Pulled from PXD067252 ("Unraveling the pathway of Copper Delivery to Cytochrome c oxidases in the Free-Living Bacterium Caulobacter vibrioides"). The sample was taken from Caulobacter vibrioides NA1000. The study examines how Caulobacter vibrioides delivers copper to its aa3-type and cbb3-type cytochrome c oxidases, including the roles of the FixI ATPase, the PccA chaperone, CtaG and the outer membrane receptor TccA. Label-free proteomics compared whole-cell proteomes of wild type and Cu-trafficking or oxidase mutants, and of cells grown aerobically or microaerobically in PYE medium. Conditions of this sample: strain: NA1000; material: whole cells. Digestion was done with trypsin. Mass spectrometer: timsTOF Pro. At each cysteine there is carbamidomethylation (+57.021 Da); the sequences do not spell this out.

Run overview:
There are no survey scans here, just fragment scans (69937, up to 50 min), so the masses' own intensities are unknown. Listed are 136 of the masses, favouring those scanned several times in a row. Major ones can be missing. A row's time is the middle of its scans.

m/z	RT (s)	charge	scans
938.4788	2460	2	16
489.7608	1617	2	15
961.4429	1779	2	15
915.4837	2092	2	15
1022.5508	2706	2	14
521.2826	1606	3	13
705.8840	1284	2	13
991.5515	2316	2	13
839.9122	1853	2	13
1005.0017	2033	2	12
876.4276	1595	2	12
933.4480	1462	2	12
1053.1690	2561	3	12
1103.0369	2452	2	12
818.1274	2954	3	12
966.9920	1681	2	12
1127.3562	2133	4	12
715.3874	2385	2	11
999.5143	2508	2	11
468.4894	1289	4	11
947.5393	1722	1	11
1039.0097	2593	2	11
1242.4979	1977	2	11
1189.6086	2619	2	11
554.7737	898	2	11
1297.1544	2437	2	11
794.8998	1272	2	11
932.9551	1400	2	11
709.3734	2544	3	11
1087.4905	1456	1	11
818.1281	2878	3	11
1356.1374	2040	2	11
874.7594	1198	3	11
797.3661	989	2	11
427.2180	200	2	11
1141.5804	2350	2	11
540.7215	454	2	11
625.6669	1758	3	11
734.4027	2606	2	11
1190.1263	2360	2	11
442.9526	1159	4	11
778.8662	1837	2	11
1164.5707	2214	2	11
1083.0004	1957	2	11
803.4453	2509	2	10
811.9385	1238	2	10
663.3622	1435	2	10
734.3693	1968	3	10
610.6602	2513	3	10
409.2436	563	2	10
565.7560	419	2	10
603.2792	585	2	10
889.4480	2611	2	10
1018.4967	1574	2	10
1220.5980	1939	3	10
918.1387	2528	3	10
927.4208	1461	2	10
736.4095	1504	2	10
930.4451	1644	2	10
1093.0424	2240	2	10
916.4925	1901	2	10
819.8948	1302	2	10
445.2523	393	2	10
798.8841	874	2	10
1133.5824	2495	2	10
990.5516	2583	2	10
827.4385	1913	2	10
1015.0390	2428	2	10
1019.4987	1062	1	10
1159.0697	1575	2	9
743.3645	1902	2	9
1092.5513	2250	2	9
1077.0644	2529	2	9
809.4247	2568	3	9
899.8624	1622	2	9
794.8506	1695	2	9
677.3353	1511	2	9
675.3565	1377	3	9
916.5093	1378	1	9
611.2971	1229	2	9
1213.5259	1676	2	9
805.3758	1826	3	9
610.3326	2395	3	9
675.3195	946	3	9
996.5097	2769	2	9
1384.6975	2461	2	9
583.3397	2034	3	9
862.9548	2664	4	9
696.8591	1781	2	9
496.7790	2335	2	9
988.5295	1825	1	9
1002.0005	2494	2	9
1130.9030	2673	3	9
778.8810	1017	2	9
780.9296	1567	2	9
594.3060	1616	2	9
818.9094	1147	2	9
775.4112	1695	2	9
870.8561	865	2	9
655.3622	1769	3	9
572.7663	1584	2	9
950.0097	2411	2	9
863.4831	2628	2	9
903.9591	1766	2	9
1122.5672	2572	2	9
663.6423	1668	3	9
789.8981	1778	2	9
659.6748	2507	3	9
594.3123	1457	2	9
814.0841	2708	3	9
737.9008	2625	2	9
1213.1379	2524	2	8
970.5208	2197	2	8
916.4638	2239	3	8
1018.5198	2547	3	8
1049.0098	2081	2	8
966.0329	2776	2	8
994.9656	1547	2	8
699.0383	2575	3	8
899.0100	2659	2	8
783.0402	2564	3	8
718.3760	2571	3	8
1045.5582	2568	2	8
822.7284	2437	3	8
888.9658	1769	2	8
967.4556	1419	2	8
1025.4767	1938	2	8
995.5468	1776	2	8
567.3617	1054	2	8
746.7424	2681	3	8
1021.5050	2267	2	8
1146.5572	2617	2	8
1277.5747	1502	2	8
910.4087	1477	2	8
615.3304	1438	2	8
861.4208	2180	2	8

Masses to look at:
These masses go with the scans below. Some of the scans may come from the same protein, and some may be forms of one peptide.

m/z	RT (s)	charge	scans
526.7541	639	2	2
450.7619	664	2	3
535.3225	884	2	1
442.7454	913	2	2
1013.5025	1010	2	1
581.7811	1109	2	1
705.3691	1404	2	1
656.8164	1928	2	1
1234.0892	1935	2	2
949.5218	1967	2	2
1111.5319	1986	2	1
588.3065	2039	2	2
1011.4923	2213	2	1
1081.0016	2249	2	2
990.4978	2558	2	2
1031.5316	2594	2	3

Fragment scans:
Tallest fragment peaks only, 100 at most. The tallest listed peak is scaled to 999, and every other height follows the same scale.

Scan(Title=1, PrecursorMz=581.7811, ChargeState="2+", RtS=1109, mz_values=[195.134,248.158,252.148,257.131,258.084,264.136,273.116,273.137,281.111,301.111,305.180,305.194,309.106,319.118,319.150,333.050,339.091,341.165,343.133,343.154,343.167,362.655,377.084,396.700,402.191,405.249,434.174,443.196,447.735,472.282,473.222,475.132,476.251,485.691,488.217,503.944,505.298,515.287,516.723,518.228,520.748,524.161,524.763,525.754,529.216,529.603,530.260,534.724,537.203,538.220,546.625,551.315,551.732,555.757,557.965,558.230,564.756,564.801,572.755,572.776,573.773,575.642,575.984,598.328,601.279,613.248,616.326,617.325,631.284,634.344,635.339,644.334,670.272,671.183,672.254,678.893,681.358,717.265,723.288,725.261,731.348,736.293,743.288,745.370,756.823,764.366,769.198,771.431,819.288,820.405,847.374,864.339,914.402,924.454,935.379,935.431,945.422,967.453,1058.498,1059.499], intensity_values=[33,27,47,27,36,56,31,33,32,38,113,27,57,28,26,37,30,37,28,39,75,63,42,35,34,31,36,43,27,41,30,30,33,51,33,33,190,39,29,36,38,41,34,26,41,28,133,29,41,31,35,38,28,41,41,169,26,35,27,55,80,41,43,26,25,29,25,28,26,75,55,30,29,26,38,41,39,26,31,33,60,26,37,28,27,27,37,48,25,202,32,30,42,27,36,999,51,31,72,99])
Suggested sequence: NLDGEETVGTK
Estimated probability: 99%
Other candidates: -
Interpreted peaks:
248.158 y2
305.180 y3
343.167 b3
402.191 y8-NH3(2+)
505.298 y5
524.763 y10(2+)
529.216 b5
572.776 p-H2O(2+)
616.326 y6-H2O
617.325 y6-NH3
634.344 y6
745.370 y7-H2O
820.405 y8
935.431 y9

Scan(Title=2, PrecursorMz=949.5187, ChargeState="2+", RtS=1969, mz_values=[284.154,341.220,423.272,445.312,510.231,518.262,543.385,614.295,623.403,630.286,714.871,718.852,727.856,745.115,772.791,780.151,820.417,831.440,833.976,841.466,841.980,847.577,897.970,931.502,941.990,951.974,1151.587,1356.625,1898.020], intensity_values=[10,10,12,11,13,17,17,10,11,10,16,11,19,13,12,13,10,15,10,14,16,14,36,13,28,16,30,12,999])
Suggested sequence: TDINGQPIKGESDVALLK
Estimated probability: 60%
Other candidates: -
Interpreted peaks:
543.385 y5
718.852 b14-H2O(2+)
727.856 b14(2+)
841.466 y16(2+)
931.502 y9
1898.020 p

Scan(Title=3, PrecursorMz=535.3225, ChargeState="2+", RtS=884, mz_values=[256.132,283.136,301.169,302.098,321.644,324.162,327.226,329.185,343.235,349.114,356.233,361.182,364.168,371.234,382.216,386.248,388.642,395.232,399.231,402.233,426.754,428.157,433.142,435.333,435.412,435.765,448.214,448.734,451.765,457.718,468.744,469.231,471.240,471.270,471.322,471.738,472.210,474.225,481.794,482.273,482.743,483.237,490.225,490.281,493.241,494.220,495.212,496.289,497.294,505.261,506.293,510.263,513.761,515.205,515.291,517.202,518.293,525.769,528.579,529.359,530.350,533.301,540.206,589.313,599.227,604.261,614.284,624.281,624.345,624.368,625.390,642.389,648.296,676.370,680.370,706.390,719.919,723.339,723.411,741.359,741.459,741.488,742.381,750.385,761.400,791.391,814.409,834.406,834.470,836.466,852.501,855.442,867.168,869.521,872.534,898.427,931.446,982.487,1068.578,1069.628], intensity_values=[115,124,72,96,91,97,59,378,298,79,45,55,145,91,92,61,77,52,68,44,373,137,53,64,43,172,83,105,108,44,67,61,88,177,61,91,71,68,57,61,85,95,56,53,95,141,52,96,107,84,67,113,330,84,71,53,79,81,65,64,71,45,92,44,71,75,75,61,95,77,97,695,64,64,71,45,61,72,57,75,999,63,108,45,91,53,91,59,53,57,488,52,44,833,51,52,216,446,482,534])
Suggested sequence: TVQVNGKPVK
Estimated probability: 98%
Other candidates: -
Interpreted peaks:
329.185 b3
343.235 y3
371.234 y7(2+)
426.754 y8-NH3(2+)
471.322 y4
642.389 y6
741.459 y7
852.501 y8-NH3
869.521 y8
1069.628 p

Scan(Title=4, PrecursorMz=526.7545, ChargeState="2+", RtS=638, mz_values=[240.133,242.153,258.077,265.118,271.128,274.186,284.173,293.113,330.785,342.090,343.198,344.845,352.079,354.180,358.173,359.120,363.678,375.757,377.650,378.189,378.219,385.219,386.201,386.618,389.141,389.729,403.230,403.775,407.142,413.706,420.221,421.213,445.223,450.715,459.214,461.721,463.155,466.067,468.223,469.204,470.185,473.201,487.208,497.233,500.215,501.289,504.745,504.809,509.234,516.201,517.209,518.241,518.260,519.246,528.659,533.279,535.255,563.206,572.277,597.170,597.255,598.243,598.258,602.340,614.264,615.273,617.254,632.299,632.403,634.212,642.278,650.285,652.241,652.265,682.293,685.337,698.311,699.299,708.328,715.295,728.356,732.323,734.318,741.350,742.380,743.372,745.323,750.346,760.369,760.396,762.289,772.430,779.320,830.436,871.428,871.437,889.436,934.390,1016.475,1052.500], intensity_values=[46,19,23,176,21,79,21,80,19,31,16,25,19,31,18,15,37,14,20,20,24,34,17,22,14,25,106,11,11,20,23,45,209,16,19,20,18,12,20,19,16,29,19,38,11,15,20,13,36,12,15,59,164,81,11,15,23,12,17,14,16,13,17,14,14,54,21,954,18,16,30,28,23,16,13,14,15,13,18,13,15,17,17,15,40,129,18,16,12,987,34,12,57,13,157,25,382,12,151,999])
Suggested sequence: YGSIPLCDK
Estimated probability: 50%
Other candidates: -
Interpreted peaks:
421.213 b4
445.223 y8(2+)
518.241 p-NH3(2+)
518.260 b5
535.255 y4
615.273 y5-NH3
632.299 y5
728.356 y6-NH3
871.437 y8-H2O
889.436 y8
1052.500 p

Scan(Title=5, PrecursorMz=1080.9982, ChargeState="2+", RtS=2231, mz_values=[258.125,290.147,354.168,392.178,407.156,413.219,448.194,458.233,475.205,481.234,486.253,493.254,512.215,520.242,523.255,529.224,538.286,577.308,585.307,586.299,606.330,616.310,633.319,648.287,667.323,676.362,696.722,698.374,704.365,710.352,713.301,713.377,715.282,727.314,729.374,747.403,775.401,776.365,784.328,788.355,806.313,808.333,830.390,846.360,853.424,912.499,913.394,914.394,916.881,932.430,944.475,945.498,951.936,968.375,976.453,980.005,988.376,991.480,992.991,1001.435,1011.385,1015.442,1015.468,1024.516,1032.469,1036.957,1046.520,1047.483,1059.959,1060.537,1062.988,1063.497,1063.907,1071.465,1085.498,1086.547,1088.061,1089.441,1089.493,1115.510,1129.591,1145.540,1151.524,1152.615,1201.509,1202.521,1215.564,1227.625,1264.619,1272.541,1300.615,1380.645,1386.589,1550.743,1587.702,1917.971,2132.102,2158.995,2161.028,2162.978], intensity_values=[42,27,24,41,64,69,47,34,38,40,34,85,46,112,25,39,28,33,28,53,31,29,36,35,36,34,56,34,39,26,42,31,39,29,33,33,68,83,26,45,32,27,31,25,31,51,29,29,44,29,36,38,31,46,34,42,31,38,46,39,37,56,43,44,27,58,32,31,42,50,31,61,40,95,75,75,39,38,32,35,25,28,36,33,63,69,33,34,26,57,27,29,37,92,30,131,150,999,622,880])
Suggested sequence: GADYLIAANAEAGDYNVYDR
Estimated probability: 90%
Other candidates: -
Interpreted peaks:
290.147 y2
407.156 b4
520.242 b5
633.319 b6
704.365 b7
747.403 a8
775.401 b8
1001.435 y8
1201.509 y10
1202.521 y10 isotope
1272.541 y11
1386.589 y12

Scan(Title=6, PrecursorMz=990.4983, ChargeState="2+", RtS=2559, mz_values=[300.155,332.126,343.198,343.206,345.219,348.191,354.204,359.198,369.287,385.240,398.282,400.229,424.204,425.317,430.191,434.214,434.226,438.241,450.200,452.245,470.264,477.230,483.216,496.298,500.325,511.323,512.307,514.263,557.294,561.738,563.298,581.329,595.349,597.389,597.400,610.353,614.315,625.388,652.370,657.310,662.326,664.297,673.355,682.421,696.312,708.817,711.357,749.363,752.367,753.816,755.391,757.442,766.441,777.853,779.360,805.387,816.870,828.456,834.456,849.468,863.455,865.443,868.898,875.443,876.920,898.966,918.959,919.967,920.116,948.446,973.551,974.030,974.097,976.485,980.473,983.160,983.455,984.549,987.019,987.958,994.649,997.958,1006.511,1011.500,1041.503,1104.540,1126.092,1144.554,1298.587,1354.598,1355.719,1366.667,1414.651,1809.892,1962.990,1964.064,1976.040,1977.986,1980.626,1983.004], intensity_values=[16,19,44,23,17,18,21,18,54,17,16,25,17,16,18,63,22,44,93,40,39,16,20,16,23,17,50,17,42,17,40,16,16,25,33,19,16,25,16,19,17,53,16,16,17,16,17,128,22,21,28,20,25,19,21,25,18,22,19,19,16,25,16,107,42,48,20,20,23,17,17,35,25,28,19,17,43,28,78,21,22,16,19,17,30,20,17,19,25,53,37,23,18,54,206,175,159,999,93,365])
Suggested sequence: GLGEISGYVQNLSLDQMR
Estimated probability: 90%
Other candidates: -
Interpreted peaks:
434.214 y3
452.245 b5-H2O
470.264 b5
557.294 b6
614.315 b7
662.326 y5
749.363 y6
876.920 y15(2+)
976.485 y8
1104.540 y9
1366.667 y11
1809.892 y16

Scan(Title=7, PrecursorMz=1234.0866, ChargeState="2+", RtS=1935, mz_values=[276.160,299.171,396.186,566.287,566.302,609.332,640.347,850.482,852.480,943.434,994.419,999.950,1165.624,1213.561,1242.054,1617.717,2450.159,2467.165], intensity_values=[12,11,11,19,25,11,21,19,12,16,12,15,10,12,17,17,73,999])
Suggested sequence: LQGAVNGPINNSDSSSTTDSFVTR
Estimated probability: 60%
Other candidates: -
Interpreted peaks:
299.171 b3
566.287 b6-NH3
609.332 y5
640.347 b7
850.482 b9
999.950 y19(2+)
1617.717 y15
2467.165 p

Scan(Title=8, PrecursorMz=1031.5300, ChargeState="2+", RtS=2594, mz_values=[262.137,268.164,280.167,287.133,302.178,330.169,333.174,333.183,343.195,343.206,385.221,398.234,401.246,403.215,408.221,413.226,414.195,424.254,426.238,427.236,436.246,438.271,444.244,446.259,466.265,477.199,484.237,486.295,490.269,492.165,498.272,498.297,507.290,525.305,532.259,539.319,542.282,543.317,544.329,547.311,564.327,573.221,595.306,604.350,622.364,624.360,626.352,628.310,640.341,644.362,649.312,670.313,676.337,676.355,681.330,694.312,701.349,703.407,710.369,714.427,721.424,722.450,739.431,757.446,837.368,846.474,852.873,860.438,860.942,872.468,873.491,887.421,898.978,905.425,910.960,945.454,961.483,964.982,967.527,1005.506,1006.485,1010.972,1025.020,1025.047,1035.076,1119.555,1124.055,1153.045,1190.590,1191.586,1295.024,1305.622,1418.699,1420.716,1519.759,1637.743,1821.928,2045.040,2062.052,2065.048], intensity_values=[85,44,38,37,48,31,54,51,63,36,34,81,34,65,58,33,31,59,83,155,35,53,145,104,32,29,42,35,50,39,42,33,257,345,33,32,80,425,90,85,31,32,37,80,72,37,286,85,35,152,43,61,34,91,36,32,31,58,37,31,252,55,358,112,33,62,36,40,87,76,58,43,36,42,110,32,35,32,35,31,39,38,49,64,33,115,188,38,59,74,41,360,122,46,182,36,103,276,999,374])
Suggested sequence: GALTTVTIDANDTLETLADK
Estimated probability: 99%
Other candidates: -
Interpreted peaks:
262.137 y2
330.169 internal TID
333.174 y3
343.195 b4
414.195 internal IDAN
426.238 b5-H2O
444.244 b5
446.259 y4
525.305 b6-H2O
543.317 b6
547.311 y5
626.352 b7-H2O
644.362 b7
676.355 y6
701.349 y13-NH3(2+)
739.431 b8-H2O
757.446 b8
860.438 y16(2+)
872.468 b9
910.960 y17(2+)
1005.506 y9
1119.555 y10
1190.590 y11
1191.586 y11 isotope
1305.622 y12
1418.699 y13
1519.759 y14
2062.052 p

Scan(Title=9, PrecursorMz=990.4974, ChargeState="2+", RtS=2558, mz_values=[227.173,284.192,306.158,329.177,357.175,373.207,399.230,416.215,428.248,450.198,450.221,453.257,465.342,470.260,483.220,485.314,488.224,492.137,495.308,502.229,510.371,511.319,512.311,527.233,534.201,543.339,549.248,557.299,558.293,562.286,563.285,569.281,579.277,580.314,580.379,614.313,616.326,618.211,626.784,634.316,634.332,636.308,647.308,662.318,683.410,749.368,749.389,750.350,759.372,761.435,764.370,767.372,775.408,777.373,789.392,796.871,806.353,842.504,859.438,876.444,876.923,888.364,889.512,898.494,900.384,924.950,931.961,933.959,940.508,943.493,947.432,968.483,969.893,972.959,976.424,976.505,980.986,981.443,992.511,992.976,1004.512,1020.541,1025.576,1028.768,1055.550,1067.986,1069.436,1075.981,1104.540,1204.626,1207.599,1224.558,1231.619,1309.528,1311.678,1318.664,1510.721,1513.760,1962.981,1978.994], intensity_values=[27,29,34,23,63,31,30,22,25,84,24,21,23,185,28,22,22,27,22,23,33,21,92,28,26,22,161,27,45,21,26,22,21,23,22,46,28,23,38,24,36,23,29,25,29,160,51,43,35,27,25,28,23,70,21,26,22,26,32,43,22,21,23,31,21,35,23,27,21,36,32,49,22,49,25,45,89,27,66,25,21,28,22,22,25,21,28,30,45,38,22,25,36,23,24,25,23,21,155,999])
The same precursor as scan 6 and at about the same time. Shared peaks include scan 6's b5, b6, b7, y5, y6, y8, y9 and y15(2+).
Suggested sequence: GLGEISGYVQNLSLDQMR
Estimated probability: 99%
Other candidates: -
Interpreted peaks:
306.158 y2
357.175 b4
428.248 internal NLSL
470.260 b5
549.248 y4
557.299 b6
614.313 b7
662.318 y5
749.368 y6
759.372 b8-H2O
777.373 b8
876.444 b9
876.923 y15(2+)
976.505 y8
1004.512 b10
1104.540 y9
1231.619 b12
1318.664 b13
1510.721 y13

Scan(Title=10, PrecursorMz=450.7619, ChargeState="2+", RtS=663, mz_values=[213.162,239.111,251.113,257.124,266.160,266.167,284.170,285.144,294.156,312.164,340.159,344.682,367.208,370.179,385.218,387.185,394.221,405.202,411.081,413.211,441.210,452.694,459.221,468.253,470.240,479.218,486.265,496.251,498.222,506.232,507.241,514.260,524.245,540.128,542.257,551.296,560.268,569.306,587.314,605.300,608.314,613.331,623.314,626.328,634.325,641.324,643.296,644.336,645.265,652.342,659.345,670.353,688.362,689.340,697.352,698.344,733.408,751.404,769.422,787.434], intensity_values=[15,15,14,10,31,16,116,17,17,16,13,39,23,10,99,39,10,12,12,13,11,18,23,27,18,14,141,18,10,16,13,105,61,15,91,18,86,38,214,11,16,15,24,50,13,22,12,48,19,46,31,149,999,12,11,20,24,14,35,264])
Suggested sequence: not identified

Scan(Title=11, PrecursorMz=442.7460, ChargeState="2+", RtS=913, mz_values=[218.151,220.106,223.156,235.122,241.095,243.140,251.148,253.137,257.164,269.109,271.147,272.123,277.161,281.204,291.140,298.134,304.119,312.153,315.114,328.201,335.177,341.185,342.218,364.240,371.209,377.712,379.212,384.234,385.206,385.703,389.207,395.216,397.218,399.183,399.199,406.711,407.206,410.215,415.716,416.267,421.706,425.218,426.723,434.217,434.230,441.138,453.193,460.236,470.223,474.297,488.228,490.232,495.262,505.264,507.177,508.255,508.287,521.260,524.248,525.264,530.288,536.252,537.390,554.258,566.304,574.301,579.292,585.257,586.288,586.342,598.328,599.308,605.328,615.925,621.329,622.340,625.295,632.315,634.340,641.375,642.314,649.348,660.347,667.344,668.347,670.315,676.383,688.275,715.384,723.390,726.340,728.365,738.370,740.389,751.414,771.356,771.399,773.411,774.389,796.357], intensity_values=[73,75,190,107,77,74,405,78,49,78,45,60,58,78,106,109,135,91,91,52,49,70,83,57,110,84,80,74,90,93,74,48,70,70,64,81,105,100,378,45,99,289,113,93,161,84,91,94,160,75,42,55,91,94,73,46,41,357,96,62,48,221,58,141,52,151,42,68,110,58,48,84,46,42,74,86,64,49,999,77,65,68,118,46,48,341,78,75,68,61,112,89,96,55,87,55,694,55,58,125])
Suggested sequence: LHLSSEAK
Estimated probability: 99%
Other candidates: -
Interpreted peaks:
218.151 y2
223.156 a2
251.148 b2
364.240 b3
425.218 internal HLSS
434.230 y4
521.260 y5
634.340 y6
667.344 b6
738.370 b7
771.399 y7

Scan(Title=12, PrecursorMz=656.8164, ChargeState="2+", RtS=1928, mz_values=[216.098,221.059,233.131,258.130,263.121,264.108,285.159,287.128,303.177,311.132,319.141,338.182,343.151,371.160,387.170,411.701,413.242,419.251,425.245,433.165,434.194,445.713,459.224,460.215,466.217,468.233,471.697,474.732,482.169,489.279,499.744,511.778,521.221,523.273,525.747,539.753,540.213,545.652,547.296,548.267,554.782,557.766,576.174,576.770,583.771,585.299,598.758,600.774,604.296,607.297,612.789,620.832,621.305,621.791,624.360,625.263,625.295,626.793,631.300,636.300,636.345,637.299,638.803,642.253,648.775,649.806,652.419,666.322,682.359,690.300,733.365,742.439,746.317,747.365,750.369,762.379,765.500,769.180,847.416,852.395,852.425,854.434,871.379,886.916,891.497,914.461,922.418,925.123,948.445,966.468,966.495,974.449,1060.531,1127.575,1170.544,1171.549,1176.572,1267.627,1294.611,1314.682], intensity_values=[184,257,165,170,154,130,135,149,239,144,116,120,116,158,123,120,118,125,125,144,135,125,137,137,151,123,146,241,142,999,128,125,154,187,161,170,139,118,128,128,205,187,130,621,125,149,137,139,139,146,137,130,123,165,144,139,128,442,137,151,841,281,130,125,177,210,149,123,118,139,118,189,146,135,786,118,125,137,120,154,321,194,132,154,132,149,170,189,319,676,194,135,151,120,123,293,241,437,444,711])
Suggested sequence: AAGFNTDFSVQR
Estimated probability: 99%
Other candidates: -
Interpreted peaks:
303.177 y2
319.141 internal GFN
474.732 y8-H2O(2+)
489.279 y4
548.267 y9-H2O(2+)
576.770 y10-H2O(2+)
612.789 y11-NH3(2+)
621.305 y11(2+)
636.345 y5
733.365 y6-H2O
852.425 y7
948.445 y8-H2O
966.468 y8
1170.544 y10

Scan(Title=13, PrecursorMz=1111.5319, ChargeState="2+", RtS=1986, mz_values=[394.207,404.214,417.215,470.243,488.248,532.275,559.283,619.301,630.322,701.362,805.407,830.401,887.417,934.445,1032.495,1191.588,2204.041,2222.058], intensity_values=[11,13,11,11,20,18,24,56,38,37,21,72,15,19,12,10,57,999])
Suggested sequence: no confident match

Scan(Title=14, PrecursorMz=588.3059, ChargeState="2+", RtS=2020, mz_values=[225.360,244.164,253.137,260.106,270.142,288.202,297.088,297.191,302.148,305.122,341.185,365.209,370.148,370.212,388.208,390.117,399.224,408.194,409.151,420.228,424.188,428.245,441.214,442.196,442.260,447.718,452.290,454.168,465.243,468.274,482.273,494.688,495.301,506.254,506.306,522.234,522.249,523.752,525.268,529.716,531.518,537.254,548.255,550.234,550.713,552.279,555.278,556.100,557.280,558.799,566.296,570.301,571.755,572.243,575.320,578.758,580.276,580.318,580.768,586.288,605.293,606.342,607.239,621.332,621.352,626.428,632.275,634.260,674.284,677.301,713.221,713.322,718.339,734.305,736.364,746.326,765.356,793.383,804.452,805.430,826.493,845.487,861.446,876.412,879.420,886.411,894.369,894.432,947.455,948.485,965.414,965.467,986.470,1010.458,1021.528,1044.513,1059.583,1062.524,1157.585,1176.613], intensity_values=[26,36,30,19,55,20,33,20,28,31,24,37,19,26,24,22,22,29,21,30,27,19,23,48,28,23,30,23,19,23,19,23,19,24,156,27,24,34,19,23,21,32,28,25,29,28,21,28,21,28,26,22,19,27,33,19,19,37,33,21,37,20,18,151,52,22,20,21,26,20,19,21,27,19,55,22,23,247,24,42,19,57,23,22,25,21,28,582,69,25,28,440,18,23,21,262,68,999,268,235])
Suggested sequence: LPATGDDFALR
Estimated probability: 99%
Other candidates: -
Interpreted peaks:
288.202 y2
442.196 internal PATGD
447.718 y8(2+)
506.306 y4
555.278 b6
621.332 y5
718.339 y6-H2O
736.364 y6
793.383 y7
876.412 y8-H2O
894.432 y8
947.455 y9-H2O
965.467 y9
1044.513 y10-H2O
1062.524 y10

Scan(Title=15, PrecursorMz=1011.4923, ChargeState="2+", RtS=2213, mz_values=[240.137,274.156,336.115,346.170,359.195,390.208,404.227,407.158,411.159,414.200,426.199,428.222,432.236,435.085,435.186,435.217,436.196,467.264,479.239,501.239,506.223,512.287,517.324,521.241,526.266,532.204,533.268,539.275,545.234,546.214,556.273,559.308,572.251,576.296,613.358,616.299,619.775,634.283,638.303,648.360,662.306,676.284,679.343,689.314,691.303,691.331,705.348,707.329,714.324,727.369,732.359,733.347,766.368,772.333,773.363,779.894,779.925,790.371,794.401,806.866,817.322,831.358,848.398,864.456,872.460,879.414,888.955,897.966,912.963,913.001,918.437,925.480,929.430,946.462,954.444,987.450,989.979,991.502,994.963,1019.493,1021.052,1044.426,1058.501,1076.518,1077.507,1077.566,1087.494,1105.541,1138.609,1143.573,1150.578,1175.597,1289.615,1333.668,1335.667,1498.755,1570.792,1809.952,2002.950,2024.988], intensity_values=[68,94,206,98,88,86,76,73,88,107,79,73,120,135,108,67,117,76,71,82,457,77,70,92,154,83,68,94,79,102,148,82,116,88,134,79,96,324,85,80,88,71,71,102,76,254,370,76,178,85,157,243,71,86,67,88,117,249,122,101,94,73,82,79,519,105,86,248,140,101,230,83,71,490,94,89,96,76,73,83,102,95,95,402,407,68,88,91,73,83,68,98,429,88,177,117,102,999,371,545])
Suggested sequence: DGYVAQVNVGTGAVDWSQR
Estimated probability: 99%
Other candidates: -
Interpreted peaks:
336.115 b3
390.208 y3
435.186 b4
501.239 y9-H2O(2+)
506.223 b5
576.296 y4
634.283 b6
691.303 y5
733.347 b7
773.363 y6-NH3
790.371 y6
794.401 y15(2+)
918.437 y8
925.480 y17(2+)
929.430 b9-NH3
946.462 b9
1019.493 y9
1058.501 y10-H2O
1076.518 y10
1087.494 b11-NH3
1175.597 y11
1289.615 y12
1498.755 y14-H2O
1570.792 y15-NH3

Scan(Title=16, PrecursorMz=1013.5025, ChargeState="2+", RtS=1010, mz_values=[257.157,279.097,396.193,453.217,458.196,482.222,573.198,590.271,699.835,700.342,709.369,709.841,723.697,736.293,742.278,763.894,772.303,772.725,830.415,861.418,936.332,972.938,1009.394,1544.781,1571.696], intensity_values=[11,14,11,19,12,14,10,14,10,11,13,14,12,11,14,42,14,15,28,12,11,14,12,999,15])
Suggested sequence: EASPPPPVSRFGRTDAEGR
Estimated probability: 45%
Other candidates: -
Interpreted peaks:
482.222 b5
763.894 y14-H2O(2+)
861.418 y8
1544.781 y14

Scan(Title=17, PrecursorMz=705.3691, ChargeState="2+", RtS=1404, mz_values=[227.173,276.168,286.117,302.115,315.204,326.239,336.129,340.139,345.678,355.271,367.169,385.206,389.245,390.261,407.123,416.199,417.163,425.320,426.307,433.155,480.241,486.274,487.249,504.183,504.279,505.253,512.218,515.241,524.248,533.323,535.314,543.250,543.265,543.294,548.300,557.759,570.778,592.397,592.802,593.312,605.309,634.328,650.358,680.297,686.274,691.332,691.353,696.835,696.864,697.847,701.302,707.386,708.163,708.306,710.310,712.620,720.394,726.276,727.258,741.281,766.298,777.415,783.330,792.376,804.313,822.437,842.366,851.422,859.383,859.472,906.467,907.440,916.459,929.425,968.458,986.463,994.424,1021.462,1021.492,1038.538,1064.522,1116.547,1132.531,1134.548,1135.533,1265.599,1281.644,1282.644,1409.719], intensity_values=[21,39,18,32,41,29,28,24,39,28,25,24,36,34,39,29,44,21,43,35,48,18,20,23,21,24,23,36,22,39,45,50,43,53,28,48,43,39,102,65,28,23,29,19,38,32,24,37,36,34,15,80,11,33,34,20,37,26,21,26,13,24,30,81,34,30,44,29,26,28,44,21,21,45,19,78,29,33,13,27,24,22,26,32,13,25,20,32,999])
Suggested sequence: KFIDEGANTSSLK
Estimated probability: 90%
Other candidates: -
Interpreted peaks:
276.168 b2
345.678 b6(2+)
486.274 b4-H2O
487.249 b4-NH3
504.279 b4
535.314 y5
696.864 p-NH3(2+)
720.394 y7
777.415 y8
906.467 y9
1021.492 y10
1116.547 y11-H2O
1132.531 b11-H2O
1134.548 y11
1281.644 y12

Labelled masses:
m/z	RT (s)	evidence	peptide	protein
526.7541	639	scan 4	YGSIPLCDK (only a guess)	Alpha/beta hydrolase family protein (A0A0H3C4F4), if the peptide is right
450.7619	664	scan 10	no label	-
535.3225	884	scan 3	TVQVNGKPVK	flaEY
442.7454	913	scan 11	LHLSSEAK	Myo-inositol-hexaphosphate 3-phosphohydrolase (A0A0H3C7P7)
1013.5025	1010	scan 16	EASPPPPVSRFGRTDAEGR (only a guess)	Alpha/beta hydrolase family protein (A0A0H3C4F4), if the peptide is right
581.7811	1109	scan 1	NLDGEETVGTK	flaEY
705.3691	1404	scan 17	KFIDEGANTSSLK	flaEY
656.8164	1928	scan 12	AAGFNTDFSVQR	flaEY
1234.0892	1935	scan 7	LQGAVNGPINNSDSSSTTDSFVTR (uncertain)	flaEY, if the peptide is right
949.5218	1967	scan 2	TDINGQPIKGESDVALLK (uncertain)	flaEY, if the peptide is right
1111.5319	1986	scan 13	no label	-
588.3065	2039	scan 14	LPATGDDFALR	flaEY
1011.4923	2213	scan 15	DGYVAQVNVGTGAVDWSQR	flaEY
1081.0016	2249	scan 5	GADYLIAANAEAGDYNVYDR	Myo-inositol-hexaphosphate 3-phosphohydrolase (A0A0H3C7P7)
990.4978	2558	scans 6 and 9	GLGEISGYVQNLSLDQMR	flaEY
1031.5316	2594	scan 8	GALTTVTIDANDTLETLADK	flaEY

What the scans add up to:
- Scans 1, 3, 6, 8, 9, 12, 14, 15 and 17: 8 peptides of Regulatory protein FlaEY (flaEY, P15345). These scans cover residues 63-75, 121-138, 224-235, 242-262, 690-719 and 780-799 of its 954 residues. Scans 2 and 7 may belong here too.
- Scans 5 and 11: 2 peptides of Myo-inositol-hexaphosphate 3-phosphohydrolase (CCNA_01353, A0A0H3C7P7). These scans cover residues 182-189 and 248-267 of its 675 residues.